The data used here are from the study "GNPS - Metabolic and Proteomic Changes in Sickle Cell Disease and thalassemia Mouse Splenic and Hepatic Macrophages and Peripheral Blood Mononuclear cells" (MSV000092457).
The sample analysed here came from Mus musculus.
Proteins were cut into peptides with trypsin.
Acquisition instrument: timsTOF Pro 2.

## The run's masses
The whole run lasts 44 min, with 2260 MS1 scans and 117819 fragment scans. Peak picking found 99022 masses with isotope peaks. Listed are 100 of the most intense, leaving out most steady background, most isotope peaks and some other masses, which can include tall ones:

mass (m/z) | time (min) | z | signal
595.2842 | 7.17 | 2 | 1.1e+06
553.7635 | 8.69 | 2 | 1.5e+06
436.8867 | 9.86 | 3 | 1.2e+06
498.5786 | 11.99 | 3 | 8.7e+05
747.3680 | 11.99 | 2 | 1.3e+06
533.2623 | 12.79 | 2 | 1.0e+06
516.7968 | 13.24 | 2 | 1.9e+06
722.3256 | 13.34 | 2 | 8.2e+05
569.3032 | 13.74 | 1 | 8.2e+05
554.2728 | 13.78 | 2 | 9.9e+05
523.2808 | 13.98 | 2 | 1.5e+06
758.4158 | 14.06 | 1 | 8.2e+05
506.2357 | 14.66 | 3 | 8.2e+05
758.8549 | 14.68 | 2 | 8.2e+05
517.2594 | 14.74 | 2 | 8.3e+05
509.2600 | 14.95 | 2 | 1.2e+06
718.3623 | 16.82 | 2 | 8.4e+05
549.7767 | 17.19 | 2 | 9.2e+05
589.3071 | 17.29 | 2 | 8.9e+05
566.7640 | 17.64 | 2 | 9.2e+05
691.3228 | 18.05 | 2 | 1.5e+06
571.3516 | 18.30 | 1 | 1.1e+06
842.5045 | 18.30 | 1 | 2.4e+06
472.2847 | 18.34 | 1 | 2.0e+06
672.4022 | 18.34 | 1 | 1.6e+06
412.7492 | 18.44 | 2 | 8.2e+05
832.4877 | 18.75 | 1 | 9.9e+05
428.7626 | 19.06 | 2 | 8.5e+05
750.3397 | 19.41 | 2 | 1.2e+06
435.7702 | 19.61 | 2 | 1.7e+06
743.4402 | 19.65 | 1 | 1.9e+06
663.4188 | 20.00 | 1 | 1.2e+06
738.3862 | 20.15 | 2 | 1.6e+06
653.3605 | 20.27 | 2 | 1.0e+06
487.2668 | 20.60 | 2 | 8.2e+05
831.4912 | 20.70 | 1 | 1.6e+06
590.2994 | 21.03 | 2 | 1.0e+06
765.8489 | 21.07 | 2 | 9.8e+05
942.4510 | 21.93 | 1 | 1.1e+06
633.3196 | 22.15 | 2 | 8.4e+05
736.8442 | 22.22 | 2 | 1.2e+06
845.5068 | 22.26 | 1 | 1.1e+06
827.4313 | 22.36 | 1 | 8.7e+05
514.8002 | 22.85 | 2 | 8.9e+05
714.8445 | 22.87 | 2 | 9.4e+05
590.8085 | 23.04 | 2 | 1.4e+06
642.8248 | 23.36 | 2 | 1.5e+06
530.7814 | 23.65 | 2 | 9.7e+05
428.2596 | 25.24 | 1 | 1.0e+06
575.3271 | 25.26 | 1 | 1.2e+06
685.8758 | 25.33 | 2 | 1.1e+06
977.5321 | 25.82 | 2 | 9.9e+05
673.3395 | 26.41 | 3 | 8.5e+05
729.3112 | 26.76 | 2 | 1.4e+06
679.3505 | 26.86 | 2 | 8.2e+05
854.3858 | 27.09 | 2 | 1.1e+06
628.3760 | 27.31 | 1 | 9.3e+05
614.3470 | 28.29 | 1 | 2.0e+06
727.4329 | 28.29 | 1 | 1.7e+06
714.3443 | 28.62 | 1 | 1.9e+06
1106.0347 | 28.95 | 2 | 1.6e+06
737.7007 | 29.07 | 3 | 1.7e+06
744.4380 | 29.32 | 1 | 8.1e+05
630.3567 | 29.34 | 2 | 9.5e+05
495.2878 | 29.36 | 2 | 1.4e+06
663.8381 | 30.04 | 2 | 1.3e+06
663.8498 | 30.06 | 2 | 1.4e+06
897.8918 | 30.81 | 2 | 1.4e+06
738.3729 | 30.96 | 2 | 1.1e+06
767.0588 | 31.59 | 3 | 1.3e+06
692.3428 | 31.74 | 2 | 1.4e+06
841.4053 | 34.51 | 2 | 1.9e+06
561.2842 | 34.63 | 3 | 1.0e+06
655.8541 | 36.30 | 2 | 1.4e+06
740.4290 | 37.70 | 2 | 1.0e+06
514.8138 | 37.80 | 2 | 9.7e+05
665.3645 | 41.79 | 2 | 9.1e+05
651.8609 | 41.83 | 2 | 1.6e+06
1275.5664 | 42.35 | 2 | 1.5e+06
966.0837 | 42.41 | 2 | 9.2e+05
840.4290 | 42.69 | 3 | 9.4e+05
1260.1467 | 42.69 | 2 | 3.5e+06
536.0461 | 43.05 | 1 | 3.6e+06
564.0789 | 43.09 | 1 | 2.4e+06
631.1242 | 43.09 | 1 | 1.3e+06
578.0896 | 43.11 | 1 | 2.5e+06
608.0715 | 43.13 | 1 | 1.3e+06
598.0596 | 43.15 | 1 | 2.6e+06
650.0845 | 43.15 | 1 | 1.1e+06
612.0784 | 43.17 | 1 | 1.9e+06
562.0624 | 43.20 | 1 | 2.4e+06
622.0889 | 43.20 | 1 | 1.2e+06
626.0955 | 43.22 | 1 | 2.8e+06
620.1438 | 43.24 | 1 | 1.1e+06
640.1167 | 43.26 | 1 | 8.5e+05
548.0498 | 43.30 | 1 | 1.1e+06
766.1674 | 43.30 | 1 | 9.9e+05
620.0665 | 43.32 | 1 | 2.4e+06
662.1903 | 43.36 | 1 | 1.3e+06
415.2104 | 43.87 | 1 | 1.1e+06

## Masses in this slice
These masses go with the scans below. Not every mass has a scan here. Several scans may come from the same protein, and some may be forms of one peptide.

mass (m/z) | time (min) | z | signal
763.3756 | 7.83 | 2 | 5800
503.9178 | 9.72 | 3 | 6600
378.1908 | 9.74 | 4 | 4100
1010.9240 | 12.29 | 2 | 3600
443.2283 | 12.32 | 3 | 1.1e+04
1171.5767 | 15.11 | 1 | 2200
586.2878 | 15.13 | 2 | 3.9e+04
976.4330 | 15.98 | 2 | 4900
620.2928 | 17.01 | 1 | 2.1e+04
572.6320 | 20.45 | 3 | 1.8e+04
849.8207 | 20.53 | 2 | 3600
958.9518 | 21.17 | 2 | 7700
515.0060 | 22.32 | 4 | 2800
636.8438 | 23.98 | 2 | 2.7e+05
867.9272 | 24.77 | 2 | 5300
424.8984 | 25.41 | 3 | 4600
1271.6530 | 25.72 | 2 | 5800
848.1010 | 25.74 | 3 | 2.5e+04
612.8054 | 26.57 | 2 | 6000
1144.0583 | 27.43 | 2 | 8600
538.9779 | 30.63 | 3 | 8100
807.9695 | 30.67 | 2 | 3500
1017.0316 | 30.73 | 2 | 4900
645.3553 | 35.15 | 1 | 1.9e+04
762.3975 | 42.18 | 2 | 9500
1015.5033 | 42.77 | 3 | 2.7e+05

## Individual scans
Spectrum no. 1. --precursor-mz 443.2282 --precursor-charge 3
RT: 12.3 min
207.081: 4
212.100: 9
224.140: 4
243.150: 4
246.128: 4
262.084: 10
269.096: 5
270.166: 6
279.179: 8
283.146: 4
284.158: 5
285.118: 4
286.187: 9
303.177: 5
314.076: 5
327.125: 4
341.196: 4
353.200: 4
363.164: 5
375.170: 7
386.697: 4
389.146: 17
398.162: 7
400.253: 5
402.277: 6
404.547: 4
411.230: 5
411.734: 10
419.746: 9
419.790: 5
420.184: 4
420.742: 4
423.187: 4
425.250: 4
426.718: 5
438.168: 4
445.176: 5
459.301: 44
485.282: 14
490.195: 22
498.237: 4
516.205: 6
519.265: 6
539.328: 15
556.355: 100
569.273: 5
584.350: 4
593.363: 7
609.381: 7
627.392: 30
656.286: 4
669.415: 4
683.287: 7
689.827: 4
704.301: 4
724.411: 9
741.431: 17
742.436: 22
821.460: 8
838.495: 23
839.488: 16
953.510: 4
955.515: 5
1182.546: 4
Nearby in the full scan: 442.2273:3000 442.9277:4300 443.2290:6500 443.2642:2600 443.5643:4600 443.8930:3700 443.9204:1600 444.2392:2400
Peak identities: internal-PN = 212.100, b_2+ = 262.084, y_5-NH3++ = 270.166, y_2-NH3+ = 286.187, internal-DPN = 327.125, b_3+ = 375.170, internal-C[+57.0215]LD = 389.146, internal-DPNA = 398.162, y_3+ = 402.277, y_8-NH3++ = 411.230, y_8++ = 419.746, y_4+ = 459.301, b_4+ = 490.195, y_5-NH3+ = 539.328, y_5+ = 556.355, y_6+ = 627.392, b_6-H2O+ = 683.287, y_7-NH3+ = 724.411, y_7+ = 741.431, y_8-NH3+ = 821.460, y_8+ = 838.495, y_9+ = 953.510
Candidate peptides: {"TC[+57.0215]LDPNAPGVKR": "99%"}
Source protein: Chemokine subfamily B Cys-X-Cys (Ppbp, Q9EQI5)

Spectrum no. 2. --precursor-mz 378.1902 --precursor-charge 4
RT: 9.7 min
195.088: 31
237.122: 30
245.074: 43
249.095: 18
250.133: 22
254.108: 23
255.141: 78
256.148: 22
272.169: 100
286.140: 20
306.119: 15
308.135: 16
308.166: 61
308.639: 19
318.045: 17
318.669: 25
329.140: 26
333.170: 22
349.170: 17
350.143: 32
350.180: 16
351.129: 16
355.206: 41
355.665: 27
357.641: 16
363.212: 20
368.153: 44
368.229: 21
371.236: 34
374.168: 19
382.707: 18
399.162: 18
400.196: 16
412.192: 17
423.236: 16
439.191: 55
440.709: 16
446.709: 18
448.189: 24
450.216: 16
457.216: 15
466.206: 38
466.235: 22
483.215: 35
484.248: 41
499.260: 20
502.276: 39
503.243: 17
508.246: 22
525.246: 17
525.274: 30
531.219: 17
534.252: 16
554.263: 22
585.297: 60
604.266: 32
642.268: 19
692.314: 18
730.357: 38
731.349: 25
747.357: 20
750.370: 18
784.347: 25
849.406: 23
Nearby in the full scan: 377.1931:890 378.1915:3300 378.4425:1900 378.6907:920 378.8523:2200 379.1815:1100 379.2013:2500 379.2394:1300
Peak identities: y_2-NH3+ = 255.141, y_2+ = 272.169, b_3+ = 308.166, internal-AEQ = 329.140, y_3+ = 371.236, b_7++ = 382.707, y_4+ = 502.276, b_5+ = 508.246
Candidate peptides: {"LGHAEQKDEMVPR": "99%"}
Source protein: Protein RCC2 (Rcc2, Q8BK67)
Probably co-isolated: DAVTYTEHAK/3 at m/z 378.85, with y_3+ = 355.206, y_4+ = 484.248, y_5+ = 585.297, y_7+ = 849.406

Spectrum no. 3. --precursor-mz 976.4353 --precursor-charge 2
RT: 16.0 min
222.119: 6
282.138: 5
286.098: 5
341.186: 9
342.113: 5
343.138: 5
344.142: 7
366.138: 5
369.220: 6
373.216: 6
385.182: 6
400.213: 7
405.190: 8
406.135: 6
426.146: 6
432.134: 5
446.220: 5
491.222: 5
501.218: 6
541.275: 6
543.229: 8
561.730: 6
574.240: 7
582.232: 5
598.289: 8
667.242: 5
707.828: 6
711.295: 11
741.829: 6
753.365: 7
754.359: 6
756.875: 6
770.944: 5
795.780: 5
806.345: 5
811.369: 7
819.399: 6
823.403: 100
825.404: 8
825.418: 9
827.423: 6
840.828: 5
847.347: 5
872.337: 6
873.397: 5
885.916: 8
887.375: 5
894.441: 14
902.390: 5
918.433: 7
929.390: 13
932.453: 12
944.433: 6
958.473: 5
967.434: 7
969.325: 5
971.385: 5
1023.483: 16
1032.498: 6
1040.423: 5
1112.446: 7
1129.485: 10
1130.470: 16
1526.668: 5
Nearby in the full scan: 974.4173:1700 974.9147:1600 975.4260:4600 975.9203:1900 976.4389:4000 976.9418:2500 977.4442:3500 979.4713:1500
Peak identities: y_3+ = 369.220, y_5+ = 541.275, y_6+ = 598.289, b_7-H2O+ = 711.295, y_9+ = 823.403, y_10+ = 894.441, b_9+ = 929.390, prec-H2O++ = 967.434, y_11+ = 1023.483, b_10-H2O+ = 1040.423, b_11-NH3+ = 1112.446, b_11+ = 1129.485
Candidate peptides: {"ELGQDGEEAEAPGAGDGPPR": "90%"}
Source protein: Negative elongation factor E (Nelfe, P19426)

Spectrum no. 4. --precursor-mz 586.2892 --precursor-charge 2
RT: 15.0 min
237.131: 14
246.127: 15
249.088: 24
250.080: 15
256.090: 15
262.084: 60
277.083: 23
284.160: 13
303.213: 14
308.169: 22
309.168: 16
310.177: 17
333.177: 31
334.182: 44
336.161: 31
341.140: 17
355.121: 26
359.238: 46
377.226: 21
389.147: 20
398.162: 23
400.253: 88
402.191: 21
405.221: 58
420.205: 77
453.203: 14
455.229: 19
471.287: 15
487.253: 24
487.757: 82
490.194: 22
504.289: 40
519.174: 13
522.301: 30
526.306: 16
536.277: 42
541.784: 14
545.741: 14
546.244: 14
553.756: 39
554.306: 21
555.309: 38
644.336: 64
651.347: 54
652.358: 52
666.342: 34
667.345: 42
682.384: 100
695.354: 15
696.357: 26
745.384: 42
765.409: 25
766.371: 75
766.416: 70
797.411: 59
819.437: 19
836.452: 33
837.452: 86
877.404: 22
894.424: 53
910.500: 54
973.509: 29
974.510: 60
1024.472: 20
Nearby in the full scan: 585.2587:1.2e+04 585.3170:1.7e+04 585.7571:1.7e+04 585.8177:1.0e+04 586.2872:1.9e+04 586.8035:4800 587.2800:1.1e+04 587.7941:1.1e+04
Compared with scan 1, the neutral mass is about 156.10 Da lighter. Recurring here: that scan's b_2+ and b_4+. Shifted by that mass: scan 1's y_5+ to 400.253 (y_4+ here), y_6+ to 471.287 (y_5+ here), y_8+ to 682.384 (y_7+ here), y_9+ to 797.411 (y_8+ here).
Peak identities: b_2+ = 262.084, y_4+ = 400.253, y_5+ = 471.287, b_4+ = 490.194, y_7+ = 682.384, y_8+ = 797.411, y_9+ = 910.500
Candidate peptides: {"TC[+57.0215]LDPNAPGVK": "99%"}
Source protein: Chemokine subfamily B Cys-X-Cys (Ppbp, Q9EQI5)
Probably co-isolated: M[+15.9949]EQDEYALR/2 at m/z 585.76, with b_2+ = 277.083, y_3+ = 359.238, y_4+ = 522.301, y_6+ = 766.371, y_7+ = 894.424

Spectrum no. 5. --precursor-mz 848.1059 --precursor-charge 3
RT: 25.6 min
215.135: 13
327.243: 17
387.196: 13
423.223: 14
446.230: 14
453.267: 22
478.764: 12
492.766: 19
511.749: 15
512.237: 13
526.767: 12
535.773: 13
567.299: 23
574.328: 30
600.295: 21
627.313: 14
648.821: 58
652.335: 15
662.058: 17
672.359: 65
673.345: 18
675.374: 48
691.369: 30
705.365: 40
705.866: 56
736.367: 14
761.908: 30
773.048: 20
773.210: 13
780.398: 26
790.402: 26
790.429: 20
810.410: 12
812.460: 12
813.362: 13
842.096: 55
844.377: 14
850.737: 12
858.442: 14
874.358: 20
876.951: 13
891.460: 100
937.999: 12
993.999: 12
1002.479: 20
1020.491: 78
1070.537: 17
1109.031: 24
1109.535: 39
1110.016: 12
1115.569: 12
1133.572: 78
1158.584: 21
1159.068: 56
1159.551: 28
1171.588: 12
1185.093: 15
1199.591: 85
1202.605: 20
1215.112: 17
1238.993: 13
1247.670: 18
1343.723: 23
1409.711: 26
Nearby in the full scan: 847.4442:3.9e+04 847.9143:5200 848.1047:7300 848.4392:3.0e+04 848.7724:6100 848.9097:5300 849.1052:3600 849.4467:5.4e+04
Peak identities: y_7-NH3++ = 387.196, y_8++ = 446.230, internal-EPLL = 453.267, b_10-H2O++ = 526.767, b_10++ = 535.773, y_10++ = 567.299, y_5+ = 574.328, b_11++ = 600.295, b_12++ = 648.821, y_12++ = 672.359, y_6+ = 675.374, b_13++ = 705.365, b_13++ iso1 = 705.866, b_14++ = 761.908, y_14++ = 780.398, y_7+ = 790.402, b_7-NH3+ = 810.410, prec-H2O+++ = 842.096, y_16++ = 858.442, b_16++ = 876.951, y_8+ = 891.460, y_18++ = 993.999, y_9-H2O+ = 1002.479, y_9+ = 1020.491, b_10+ = 1070.537, y_20++ = 1109.031, y_20++ iso1 = 1109.535, y_10-H2O+ = 1115.569, y_10+ = 1133.572, y_21++ = 1158.584, a_11+ = 1171.588, b_11+ = 1199.591, y_22++ = 1215.112, y_12+ = 1343.723, b_13+ = 1409.711
Candidate peptides: {"LLVDDDRGVSEPLLETDTGDKVR": "99%"}
Source protein: Lysosomal alpha-mannosidase (Man2b1, O09159)

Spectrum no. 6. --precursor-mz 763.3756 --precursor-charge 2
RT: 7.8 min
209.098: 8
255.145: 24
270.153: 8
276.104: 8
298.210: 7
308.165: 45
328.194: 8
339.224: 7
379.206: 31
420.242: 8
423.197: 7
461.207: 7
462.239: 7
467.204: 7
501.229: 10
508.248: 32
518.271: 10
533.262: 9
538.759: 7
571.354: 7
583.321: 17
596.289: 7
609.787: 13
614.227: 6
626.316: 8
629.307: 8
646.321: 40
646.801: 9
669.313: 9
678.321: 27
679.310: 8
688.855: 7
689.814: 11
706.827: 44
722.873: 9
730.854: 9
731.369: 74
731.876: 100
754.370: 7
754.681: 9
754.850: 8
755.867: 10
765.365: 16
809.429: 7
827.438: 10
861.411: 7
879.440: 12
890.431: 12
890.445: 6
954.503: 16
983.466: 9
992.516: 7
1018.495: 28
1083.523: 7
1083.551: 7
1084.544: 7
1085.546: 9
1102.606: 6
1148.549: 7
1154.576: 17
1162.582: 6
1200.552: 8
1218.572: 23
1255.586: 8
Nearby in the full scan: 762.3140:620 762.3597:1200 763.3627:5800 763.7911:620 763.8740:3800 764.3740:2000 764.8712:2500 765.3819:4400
Compared with scan 2, the neutral mass is about 16.00 Da heavier. The peaks in common include that scan's b_3+ and b_5+. Moved by the same mass: scan 2's y_4+ to 518.271.
Peak identities: y_2-NH3+ = 255.145, b_3+ = 308.165, b_4+ = 379.206, y_8-NH3++ = 501.229, b_5+ = 508.248, y_4+ = 518.271, y_5-CH4SO+ = 583.321, y_10++ = 609.787, y_5-H2O+ = 629.307, y_11-CH4SO++ = 646.321, y_11-H2O++ = 669.313, y_11++ = 678.321, y_12++ = 706.827, prec-CH4SO++ = 731.369, prec-CH4SO++ iso1 = 731.876, prec-H2O++ = 754.370, prec-NH3++ = 754.850, b_8-H2O+ = 861.411, b_8+ = 879.440, y_7+ = 890.445, y_8+ = 1018.495, y_10-CH4SO+ = 1154.576, y_10-H2O+ = 1200.552, y_10+ = 1218.572
Candidate peptides: {"LGHAEQKDEM[+15.9949]VPR": "99%"}
Source protein: Protein RCC2 (Rcc2, Q8BK67)

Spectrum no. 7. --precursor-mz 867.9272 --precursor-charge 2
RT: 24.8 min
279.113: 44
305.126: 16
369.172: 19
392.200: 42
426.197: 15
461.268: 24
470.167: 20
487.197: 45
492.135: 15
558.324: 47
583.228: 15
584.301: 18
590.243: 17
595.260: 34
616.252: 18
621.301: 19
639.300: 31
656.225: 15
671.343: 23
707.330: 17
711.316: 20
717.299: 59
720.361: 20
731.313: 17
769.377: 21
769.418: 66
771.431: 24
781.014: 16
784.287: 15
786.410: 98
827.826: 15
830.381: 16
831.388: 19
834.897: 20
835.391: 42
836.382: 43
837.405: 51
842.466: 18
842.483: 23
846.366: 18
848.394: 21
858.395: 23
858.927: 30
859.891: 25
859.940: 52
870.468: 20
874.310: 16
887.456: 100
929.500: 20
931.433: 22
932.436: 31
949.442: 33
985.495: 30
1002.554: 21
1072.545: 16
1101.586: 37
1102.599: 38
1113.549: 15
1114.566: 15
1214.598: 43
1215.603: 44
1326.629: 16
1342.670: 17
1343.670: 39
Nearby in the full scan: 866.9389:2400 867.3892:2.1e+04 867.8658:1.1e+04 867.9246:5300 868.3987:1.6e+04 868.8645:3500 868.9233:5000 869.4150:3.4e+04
Peak identities: b_4-NH3+ = 470.167, b_4+ = 487.197, b_5-H2O+ = 616.252, y_6-H2O+ = 671.343, b_6-H2O+ = 717.299, y_7-NH3+ = 769.377, y_7+ = 786.410, b_7-H2O+ = 830.381, b_7+ = 848.394, prec-H2O++ = 858.927, y_8+ = 887.456, b_8-H2O+ = 931.433, b_8+ = 949.442, y_10+ = 1101.586, y_10+ iso1 = 1102.599, y_12-NH3+ = 1342.670
Candidate peptides: {"C[+57.0215]KSQ[-17.0265]FTITPGSEQIR": "35%"}
Source protein: Aconitate hydratase, mitochondrial (Aco2, Q99KI0), if the peptide is right

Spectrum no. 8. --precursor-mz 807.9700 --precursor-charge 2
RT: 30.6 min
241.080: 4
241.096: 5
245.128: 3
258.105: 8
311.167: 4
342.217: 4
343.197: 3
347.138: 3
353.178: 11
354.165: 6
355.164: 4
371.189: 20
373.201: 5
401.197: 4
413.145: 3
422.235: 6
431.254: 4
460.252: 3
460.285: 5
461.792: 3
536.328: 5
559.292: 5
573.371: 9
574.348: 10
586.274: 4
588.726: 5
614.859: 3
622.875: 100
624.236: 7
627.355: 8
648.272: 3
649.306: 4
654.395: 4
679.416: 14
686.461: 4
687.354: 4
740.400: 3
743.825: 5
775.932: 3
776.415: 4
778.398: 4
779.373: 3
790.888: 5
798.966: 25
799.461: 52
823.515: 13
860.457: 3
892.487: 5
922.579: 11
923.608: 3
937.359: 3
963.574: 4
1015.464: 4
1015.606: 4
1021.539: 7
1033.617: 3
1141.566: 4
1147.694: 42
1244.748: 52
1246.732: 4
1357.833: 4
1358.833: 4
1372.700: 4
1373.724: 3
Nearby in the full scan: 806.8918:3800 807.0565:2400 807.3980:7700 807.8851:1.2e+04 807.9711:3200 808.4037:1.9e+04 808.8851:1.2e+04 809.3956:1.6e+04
Peak identities: b_2-NH3+ = 241.080, b_2+ = 258.105, y_3-NH3+ = 342.217, a_3+ = 343.197, b_3-H2O+ = 353.178, b_3-NH3+ = 354.165, b_3+ = 371.189, internal-PPQV = 422.235, y_4+ = 460.285, y_8++ = 461.792, internal-PPQVH = 559.292, y_5+ = 573.371, y_10++ = 574.348, y_11++ = 622.875, y_12++ = 679.416, y_6+ = 686.461, prec-H2O++ = 798.966, prec-NH3++ = 799.461, y_7+ = 823.515, y_8+ = 922.579, y_9-NH3+ = 1033.617, y_10+ = 1147.694, y_11+ = 1244.748, y_12+ = 1357.833, y_12+ iso1 = 1358.833
Candidate peptides: {"QELPPQVHLLTLAR": "99%"}
Source protein: Lysosomal alpha-mannosidase (Man2b1, O09159)

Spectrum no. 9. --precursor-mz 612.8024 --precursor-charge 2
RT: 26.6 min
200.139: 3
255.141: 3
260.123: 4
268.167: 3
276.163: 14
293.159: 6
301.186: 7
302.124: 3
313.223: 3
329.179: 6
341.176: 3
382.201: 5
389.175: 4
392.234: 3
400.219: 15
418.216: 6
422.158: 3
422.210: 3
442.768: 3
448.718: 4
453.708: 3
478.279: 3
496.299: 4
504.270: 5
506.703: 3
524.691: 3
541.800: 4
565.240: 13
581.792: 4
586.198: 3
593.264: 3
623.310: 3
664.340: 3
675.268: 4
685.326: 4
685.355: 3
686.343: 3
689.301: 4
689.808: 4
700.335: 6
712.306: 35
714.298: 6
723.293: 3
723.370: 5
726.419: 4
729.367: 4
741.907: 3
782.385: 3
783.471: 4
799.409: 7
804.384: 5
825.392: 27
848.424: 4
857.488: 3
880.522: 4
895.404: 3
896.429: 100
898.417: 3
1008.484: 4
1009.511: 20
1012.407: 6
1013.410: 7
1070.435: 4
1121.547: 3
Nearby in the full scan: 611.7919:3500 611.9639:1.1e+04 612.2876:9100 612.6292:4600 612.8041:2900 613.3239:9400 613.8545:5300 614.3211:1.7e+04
Peak identities: y_2+ = 276.163, a_3+ = 301.186, b_3+ = 329.179, b_4+ = 400.219, y_7++ = 448.718, y_4+ = 565.240, y_5+ = 712.306, y_6+ = 825.392, y_7+ = 896.429, y_8+ = 1009.511
Candidate peptides: {"NTIAIFC[+57.0215]ETR": "99%"}
Source protein: Long-chain-fatty-acid--CoA ligase 4 (Acsl4, Q9QUJ7)

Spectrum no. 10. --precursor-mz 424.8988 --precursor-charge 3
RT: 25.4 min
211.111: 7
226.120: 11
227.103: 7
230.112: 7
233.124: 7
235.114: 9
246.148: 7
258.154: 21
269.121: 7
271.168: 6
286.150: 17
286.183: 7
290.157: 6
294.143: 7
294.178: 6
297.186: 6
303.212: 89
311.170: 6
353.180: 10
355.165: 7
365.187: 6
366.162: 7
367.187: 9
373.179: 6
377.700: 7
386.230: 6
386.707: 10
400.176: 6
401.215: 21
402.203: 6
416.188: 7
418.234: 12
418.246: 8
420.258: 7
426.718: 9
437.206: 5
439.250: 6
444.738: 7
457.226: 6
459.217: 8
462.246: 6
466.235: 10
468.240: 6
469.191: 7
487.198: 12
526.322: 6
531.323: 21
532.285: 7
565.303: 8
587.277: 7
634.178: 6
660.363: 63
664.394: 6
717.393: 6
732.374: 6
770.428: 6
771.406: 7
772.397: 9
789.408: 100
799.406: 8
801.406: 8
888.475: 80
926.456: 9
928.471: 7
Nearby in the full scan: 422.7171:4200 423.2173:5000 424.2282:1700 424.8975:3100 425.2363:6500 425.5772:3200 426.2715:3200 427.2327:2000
Peak identities: y_2-NH3+ = 286.183, y_2+ = 303.212, y_3-NH3+ = 401.215, y_3+ = 418.246, y_7++ = 444.738, internal-EEID = 487.198, y_4+ = 531.323, y_5+ = 660.363, y_6-H2O+ = 771.406, y_6+ = 789.408, y_7+ = 888.475
Candidate peptides: {"VVWVEEIDKR": "50%", "VVWVEELDKR": "50%"}
Mass alone cannot separate the I and L versions.
Source protein: ATP-dependent RNA helicase DDX3X (Ddx3x, Q62167) (or a close relative)

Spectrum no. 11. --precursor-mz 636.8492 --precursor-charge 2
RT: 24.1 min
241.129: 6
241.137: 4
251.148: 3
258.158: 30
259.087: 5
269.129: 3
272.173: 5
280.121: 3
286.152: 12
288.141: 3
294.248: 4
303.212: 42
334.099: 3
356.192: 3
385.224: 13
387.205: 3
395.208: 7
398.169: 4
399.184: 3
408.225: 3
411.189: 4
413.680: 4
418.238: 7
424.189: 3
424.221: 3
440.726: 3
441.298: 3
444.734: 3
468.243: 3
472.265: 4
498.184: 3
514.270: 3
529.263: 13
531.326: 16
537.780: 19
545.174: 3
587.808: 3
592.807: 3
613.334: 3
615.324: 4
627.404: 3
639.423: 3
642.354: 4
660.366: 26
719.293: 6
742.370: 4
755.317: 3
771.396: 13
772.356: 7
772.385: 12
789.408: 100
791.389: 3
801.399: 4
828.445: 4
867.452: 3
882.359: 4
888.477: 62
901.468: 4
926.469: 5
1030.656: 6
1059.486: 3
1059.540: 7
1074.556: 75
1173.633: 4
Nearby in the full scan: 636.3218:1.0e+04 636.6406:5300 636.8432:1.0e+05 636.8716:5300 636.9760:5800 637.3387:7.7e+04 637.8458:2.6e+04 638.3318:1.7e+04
Peak identities: y_2+ = 303.212, b_3+ = 385.224, y_6++ = 395.208, y_3+ = 418.238, y_7++ = 444.734, y_8-NH3++ = 529.263, y_4+ = 531.326, y_8++ = 537.780, b_5+ = 613.334, y_5-H2O+ = 642.354, y_5+ = 660.366, b_6+ = 742.370, y_6-H2O+ = 771.396, y_6-NH3+ = 772.385, y_6+ = 789.408, y_7+ = 888.477, y_8+ = 1074.556, y_9+ = 1173.633
Candidate peptides: {"VVWVEEIDKR": "50%", "VVWVEELDKR": "50%"}
Mass alone cannot separate the I and L versions.
Source protein: ATP-dependent RNA helicase DDX3X (Ddx3x, Q62167) (or a close relative)

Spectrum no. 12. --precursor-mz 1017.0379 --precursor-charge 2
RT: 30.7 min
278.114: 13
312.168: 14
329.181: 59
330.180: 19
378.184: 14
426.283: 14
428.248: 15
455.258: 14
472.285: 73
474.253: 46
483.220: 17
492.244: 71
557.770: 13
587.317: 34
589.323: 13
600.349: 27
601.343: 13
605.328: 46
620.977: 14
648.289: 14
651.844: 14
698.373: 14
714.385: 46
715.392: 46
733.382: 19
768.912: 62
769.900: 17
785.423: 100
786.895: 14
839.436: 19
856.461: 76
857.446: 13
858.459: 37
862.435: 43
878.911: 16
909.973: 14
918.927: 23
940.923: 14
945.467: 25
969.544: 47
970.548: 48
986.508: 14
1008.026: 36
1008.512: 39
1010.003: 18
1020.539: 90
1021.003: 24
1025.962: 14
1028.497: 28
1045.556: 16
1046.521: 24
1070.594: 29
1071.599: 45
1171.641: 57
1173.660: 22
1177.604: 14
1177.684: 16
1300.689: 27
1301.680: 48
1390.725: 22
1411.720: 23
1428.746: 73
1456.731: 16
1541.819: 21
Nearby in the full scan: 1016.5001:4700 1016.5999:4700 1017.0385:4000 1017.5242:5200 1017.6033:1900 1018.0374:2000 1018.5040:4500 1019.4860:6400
Peak identities: internal-NY = 278.114, b_3+ = 329.181, y_4-NH3+ = 455.258, y_4+ = 472.285, b_4+ = 492.244, b_5-H2O+ = 587.317, y_5+ = 600.349, b_5+ = 605.328, y_6+ = 714.385, b_6+ = 733.382, y_7+ = 785.423, y_8-NH3+ = 839.436, y_8+ = 856.461, b_7+ = 862.435, y_16++ = 909.973, b_8-H2O+ = 945.467, y_9+ = 969.544, y_9+ iso1 = 970.548, prec-H2O++ = 1008.026, prec-NH3++ = 1008.512, b_9-H2O+ = 1046.521, y_10+ = 1070.594, y_11+ = 1171.641, b_10+ = 1177.604, y_12+ = 1300.689, b_12-H2O+ = 1301.680, y_13-NH3+ = 1411.720, y_13+ = 1428.746, y_14+ = 1541.819
Candidate peptides: {"TINYLQETTLAANQPLSR": "99%"}
Source protein: Lysosomal alpha-mannosidase (Man2b1, O09159)

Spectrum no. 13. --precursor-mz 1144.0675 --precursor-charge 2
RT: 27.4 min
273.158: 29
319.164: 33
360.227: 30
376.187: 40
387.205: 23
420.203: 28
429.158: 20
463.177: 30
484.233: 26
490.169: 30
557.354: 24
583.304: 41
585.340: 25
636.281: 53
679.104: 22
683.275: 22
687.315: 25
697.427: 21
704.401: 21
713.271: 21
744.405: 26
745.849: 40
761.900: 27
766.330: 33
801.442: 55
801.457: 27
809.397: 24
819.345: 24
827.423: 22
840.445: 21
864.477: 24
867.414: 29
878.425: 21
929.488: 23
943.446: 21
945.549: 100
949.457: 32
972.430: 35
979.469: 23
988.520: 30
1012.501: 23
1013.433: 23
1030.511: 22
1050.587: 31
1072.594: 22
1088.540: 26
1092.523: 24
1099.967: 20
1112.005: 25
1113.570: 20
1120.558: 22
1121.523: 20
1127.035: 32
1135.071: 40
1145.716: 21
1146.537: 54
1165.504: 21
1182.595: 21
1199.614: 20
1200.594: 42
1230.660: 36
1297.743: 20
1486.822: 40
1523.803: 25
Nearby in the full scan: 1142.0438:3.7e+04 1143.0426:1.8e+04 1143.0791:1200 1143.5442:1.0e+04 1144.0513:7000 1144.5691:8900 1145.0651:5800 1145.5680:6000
Against scan 5, the neutral mass is about 255.18 Da lighter. Shared peaks include that scan's b_11+ and b_14++. Moved by the same mass: scan 5's y_6+ to 420.203 (y_4+ here), y_8+ to 636.281 (y_6+ here), y_12+ to 1088.540 (y_10+ here).
Peak identities: y_3+ = 319.164, y_4+ = 420.203, y_6+ = 636.281, b_14++ = 761.900, b_7+ = 827.423, b_8-NH3+ = 867.414, y_8+ = 878.425, y_18-H2O++ = 972.430, y_10+ = 1088.540, prec-H2O++ = 1135.071, b_11+ = 1199.614
Candidate peptides: {"LLVDDDRGVSEPLLETDTGDK": "90%"}
Source protein: Lysosomal alpha-mannosidase (Man2b1, O09159)

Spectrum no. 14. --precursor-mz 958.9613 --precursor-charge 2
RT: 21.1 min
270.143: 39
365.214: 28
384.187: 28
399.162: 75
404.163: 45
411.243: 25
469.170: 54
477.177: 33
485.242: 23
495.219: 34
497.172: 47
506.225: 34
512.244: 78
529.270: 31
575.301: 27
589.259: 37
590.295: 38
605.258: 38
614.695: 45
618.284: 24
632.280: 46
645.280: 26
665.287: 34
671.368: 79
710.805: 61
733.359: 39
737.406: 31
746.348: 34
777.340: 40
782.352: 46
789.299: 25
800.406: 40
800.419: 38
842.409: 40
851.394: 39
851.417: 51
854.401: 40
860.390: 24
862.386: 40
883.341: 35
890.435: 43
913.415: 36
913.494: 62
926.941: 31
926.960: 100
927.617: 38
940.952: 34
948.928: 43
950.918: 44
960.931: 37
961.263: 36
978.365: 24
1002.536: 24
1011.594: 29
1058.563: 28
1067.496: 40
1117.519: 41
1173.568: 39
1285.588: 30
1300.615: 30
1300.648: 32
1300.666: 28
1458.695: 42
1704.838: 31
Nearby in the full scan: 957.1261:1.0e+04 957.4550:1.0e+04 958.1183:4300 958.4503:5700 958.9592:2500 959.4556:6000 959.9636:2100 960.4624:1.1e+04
Peak identities: b_5-H2O+ = 399.162, y_3+ = 411.243, y_9++ = 529.270, y_5+ = 671.368, y_6+ = 800.406, y_16-H2O++ = 842.409, y_16++ = 851.417, b_9+ = 860.390, y_7+ = 913.494, prec-CH4SO++ = 926.960, b_12+ = 1117.519, y_11+ = 1300.648
Candidate peptides: {"SQGGSSLQDGSLELM[+15.9949]VHR": "90%"}
Source protein: Lysosomal alpha-mannosidase (Man2b1, O09159)

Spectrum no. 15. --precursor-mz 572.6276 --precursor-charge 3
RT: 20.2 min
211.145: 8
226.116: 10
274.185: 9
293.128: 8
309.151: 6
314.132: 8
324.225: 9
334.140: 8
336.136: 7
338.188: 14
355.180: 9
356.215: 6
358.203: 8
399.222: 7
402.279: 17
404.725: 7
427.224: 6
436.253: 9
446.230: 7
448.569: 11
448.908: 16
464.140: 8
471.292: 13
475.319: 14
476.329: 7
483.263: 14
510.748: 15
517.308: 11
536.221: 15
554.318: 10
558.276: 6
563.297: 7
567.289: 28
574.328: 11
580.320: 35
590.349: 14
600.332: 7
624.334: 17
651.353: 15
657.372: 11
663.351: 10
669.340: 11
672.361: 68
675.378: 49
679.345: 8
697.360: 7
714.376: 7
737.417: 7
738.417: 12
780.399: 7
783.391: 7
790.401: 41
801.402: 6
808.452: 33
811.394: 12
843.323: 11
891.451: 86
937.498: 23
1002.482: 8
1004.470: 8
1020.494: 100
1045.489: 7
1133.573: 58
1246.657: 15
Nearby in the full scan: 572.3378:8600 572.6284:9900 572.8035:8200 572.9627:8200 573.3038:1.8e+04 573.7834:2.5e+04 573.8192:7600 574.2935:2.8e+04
Relative to scan 5, the neutral mass is about 826.43 Da lighter. The peaks in common include scan 5's y_7+, y_8+, y_8++, y_9+, y_10+, y_10++, y_12++ and y_14++.
Peak identities: b_3-H2O+ = 226.116, y_2+ = 274.185, internal-SEP = 314.132, internal-PLL = 324.225, y_6++ = 338.188, internal-LLE = 356.215, y_3+ = 402.279, y_8++ = 446.230, y_9++ = 510.748, y_4+ = 517.308, internal-PLLET = 554.318, y_10-H2O++ = 558.276, y_10++ = 567.289, y_5+ = 574.328, y_6-H2O+ = 657.372, y_12-H2O++ = 663.351, internal-PLLETD = 669.340, y_12++ = 672.361, y_6+ = 675.378, y_14++ = 780.399, y_7+ = 790.401, y_8+ = 891.451, y_9-H2O+ = 1002.482, y_9+ = 1020.494, y_10+ = 1133.573, y_11+ = 1246.657
Candidate peptides: {"GVSEPLLETDTGDKVR": "99%"}
Source protein: Lysosomal alpha-mannosidase (Man2b1, O09159)
Probably co-isolated: VSFC[+57.0215]APGPPGR/2 at m/z 572.78, with y_5+ = 483.263, y_6+ = 580.320, y_7+ = 651.353, y_10+ = 1045.489

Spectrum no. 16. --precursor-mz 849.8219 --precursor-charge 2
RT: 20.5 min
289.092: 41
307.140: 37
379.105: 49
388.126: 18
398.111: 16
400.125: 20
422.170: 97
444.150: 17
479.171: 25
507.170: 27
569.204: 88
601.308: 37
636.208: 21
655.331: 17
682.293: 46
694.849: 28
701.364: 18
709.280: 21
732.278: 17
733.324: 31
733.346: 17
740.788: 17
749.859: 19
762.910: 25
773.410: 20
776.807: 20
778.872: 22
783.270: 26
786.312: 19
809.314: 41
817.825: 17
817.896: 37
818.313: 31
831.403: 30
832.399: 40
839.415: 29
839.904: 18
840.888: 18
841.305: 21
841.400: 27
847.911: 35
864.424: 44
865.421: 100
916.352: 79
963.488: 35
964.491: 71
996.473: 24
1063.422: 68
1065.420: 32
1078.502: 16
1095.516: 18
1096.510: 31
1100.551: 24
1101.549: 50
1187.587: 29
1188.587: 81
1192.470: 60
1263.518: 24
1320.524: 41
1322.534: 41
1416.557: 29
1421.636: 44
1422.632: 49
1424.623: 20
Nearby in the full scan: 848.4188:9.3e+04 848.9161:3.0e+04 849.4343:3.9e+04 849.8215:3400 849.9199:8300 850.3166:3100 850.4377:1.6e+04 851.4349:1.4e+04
Peak identities: y_2+ = 307.140, b_3+ = 379.105, y_3+ = 422.170, a_5+ = 479.171, b_5+ = 507.170, b_6+ = 636.208, y_12-NH3++ = 732.278, y_12++ = 740.788, b_7+ = 783.270, prec-NH3++ = 841.305, y_7+ = 916.352, y_8+ = 1063.422, y_9+ = 1192.470, y_10+ = 1263.518, y_11+ = 1320.524
Candidate peptides: {"M[+15.9949]AC[+57.0215]GAEFSM[+31.9898]LMDC[+57.0215]K": "65%", "M[+15.9949]AC[+57.0215]GAEFSMLM[+31.9898]DC[+57.0215]K": "25%"}
The fragments leave the site open.
Source protein: Protein RCC2 (Rcc2, Q8BK67)

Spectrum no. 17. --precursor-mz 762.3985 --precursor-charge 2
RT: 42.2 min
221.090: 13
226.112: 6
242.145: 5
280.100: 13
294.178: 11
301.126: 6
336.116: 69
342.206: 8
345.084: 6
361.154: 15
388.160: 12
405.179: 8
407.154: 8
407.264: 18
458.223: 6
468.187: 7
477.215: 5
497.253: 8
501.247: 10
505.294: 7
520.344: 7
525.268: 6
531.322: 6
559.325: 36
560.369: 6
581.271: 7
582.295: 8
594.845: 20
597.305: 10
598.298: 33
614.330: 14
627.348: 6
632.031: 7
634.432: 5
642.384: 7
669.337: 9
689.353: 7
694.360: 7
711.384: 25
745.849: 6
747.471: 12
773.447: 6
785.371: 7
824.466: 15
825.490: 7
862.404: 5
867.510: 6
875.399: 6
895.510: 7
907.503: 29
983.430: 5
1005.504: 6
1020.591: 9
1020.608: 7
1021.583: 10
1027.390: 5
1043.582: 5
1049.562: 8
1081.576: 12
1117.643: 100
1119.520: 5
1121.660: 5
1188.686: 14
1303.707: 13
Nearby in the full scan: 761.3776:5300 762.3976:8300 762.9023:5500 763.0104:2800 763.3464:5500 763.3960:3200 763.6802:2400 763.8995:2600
Peak identities: b_2+ = 221.090, y_2+ = 294.178, b_3+ = 336.116, internal-LC[+57.0215]N = 388.160, b_4+ = 407.154, y_3+ = 407.264, internal-LC[+57.0215]NL = 501.247, y_4+ = 520.344, y_9++ = 559.325, y_10++ = 594.845, internal-PLC[+57.0215]NL = 598.298, internal-PLC[+57.0215]NLI = 711.384, y_6+ = 747.471, y_7+ = 907.503, y_8+ = 1020.591, y_9+ = 1117.643, y_10+ = 1188.686, y_11+ = 1303.707
Candidate peptides: {"GYDAPLC[+57.0215]NLILFK": "99%"}
Source protein: Long-chain-fatty-acid--CoA ligase 4 (Acsl4, Q9QUJ7)

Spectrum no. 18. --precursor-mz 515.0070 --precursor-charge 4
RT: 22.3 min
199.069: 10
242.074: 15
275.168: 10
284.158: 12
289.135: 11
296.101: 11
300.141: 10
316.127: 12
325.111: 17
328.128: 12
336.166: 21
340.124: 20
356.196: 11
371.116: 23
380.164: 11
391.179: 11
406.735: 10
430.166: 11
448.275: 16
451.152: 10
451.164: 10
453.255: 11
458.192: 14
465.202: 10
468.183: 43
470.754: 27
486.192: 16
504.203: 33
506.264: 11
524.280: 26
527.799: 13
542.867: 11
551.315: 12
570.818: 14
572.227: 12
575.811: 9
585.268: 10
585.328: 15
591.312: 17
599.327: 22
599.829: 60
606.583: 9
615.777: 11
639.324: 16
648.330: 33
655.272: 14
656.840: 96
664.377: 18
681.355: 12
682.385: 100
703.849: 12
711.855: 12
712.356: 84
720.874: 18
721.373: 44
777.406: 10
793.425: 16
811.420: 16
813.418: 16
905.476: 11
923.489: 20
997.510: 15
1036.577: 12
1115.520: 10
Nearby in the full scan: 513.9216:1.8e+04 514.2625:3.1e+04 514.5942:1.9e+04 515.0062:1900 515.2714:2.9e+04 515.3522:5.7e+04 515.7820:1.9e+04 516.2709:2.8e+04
Peak identities: b_2-NH3+ = 199.069, y_7++ = 470.754, b_6-H2O+ = 486.192, b_6+ = 504.203, y_9++ = 570.818, y_10++ = 599.327, y_11-NH3++ = 648.330, y_11++ = 656.840, y_5-NH3+ = 681.355, y_12-H2O++ = 711.855, y_12-NH3++ = 712.356, y_12++ = 720.874, y_13++ = 777.406, y_7-NH3+ = 923.489, y_8-NH3+ = 1036.577
Candidate peptides: {"SQGGSSLQDGSLELMVHRR": "90%"}
Source protein: Lysosomal alpha-mannosidase (Man2b1, O09159)

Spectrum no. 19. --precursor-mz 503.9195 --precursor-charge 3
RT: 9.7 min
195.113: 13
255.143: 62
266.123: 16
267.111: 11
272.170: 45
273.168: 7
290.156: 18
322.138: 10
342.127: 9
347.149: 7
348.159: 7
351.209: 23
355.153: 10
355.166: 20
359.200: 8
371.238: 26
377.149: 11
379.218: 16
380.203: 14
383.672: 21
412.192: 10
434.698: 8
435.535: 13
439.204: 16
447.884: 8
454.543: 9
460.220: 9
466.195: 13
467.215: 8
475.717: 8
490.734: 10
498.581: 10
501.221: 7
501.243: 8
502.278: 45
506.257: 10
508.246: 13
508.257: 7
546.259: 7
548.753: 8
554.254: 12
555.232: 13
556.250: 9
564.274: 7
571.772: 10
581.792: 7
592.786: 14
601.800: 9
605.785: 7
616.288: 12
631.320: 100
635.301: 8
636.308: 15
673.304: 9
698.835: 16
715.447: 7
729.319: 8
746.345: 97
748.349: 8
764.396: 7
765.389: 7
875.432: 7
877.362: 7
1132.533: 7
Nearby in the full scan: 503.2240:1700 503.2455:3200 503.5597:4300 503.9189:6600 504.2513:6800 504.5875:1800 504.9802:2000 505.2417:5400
The same neutral mass as scan 2, at another charge and at about the same time. The peaks in common include that scan's b_5+, y_2+, y_3+ and y_4+.
Peak identities: y_2-NH3+ = 255.143, internal-GHA = 266.123, y_2+ = 272.170, b_3-H2O+ = 290.156, y_3+ = 371.238, y_4+ = 502.278, b_5+ = 508.246, y_10-H2O++ = 592.786, y_5+ = 631.320, b_6+ = 636.308, y_12++ = 698.835, y_6-NH3+ = 729.319, y_6+ = 746.345, b_7+ = 764.396
Candidate peptides: {"LGHAEQKDEMVPR": "99%"}
Source protein: Protein RCC2 (Rcc2, Q8BK67)

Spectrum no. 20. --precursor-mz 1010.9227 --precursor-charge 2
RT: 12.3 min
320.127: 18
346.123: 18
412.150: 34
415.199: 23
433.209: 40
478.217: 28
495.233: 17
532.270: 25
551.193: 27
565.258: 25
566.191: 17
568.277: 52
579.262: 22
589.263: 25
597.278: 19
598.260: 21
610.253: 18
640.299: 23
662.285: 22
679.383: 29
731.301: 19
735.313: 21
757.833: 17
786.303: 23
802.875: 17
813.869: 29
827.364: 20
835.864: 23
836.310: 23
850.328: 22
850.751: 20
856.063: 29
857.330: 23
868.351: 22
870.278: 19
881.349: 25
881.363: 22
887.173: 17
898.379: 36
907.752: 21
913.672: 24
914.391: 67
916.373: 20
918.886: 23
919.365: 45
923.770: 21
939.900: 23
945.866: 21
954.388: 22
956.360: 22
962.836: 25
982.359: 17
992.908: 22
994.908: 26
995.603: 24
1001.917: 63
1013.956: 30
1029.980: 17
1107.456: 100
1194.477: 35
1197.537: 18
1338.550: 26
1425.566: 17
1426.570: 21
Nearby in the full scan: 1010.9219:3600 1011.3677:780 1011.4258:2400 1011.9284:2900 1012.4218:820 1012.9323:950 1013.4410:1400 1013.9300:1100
Peak identities: internal-ATM[+15.9949] = 320.127, b_4-H2O+ = 415.199, b_4+ = 433.209, y_4+ = 478.217, y_5+ = 565.258, y_6-H2O+ = 662.285, y_16-NH3++ = 786.303, b_8+ = 827.364, y_17++ = 868.351, y_9+ = 881.363, b_9+ = 914.391, y_19-NH3++ = 945.866, y_19++ = 954.388, prec-H2O++ = 1001.917, y_11+ = 1107.456, y_12+ = 1194.477, y_14+ = 1338.550, y_15+ = 1425.566, y_15+ iso1 = 1426.570
Candidate peptides: {"LATM[+15.9949]YSSGSPEGGSDSSESR": "99%"}
Source protein: E3 ubiquitin-protein ligase HECTD1 (Hectd1, Q69ZR2)

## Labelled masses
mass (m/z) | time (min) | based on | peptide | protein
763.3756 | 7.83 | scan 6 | LGHAEQKDEM[+15.9949]VPR | Rcc2
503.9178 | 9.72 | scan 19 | LGHAEQKDEMVPR | Rcc2
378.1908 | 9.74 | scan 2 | LGHAEQKDEMVPR | Rcc2
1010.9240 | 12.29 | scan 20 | LATM[+15.9949]YSSGSPEGGSDSSESR | Hectd1
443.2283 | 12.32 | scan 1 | TC[+57.0215]LDPNAPGVKR | Ppbp
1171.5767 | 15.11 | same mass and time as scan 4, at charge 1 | TC[+57.0215]LDPNAPGVK | Ppbp
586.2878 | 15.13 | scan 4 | TC[+57.0215]LDPNAPGVK | Ppbp
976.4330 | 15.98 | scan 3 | ELGQDGEEAEAPGAGDGPPR | Nelfe
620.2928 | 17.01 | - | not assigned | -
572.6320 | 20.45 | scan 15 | GVSEPLLETDTGDKVR | Man2b1
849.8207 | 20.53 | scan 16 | M[+15.9949]AC[+57.0215]GAEFSM[+31.9898]LMDC[+57.0215]K (site uncertain) | Rcc2
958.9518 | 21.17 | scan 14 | SQGGSSLQDGSLELM[+15.9949]VHR | Man2b1
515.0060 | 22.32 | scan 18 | SQGGSSLQDGSLELMVHRR | Man2b1
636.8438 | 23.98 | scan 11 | VVWVEEIDKR (I or L uncertain) | Ddx3x (or a close relative)
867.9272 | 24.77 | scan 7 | C[+57.0215]KSQ[-17.0265]FTITPGSEQIR (only a guess) | Aco2, if the peptide is right
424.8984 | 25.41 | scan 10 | VVWVEEIDKR (I or L uncertain) | Ddx3x (or a close relative)
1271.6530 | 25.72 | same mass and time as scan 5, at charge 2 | LLVDDDRGVSEPLLETDTGDKVR | Man2b1
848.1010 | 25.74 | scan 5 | LLVDDDRGVSEPLLETDTGDKVR | Man2b1
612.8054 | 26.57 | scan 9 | NTIAIFC[+57.0215]ETR | Acsl4
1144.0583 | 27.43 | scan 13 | LLVDDDRGVSEPLLETDTGDK | Man2b1
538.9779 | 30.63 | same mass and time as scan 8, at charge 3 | QELPPQVHLLTLAR | Man2b1
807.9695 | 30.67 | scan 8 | QELPPQVHLLTLAR | Man2b1
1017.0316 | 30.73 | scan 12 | TINYLQETTLAANQPLSR | Man2b1
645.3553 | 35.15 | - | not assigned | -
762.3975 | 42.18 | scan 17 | GYDAPLC[+57.0215]NLILFK | Acsl4
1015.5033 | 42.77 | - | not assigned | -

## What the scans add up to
- Scans 1 and 4: 2 peptides of Chemokine subfamily B Cys-X-Cys (Ppbp, Q9EQI5). These scans cover residues 93-104 of its 113 residues.
- Scans 2, 6, 16 and 19: 2 peptides of Protein RCC2 (Rcc2, Q8BK67). These scans cover residues 257-270 and 360-372 of its 520 residues.
- Scans 5, 8, 12, 13, 14, 15 and 18: 7 peptides of Lysosomal alpha-mannosidase (Man2b1, O09159). These scans cover residues 799-840, 895-908 and 948-965 of its 1013 residues.
- Scans 9 and 17: 2 peptides of Long-chain-fatty-acid--CoA ligase 4 (Acsl4, Q9QUJ7). These scans cover residues 151-160 and 414-426 of its 711 residues.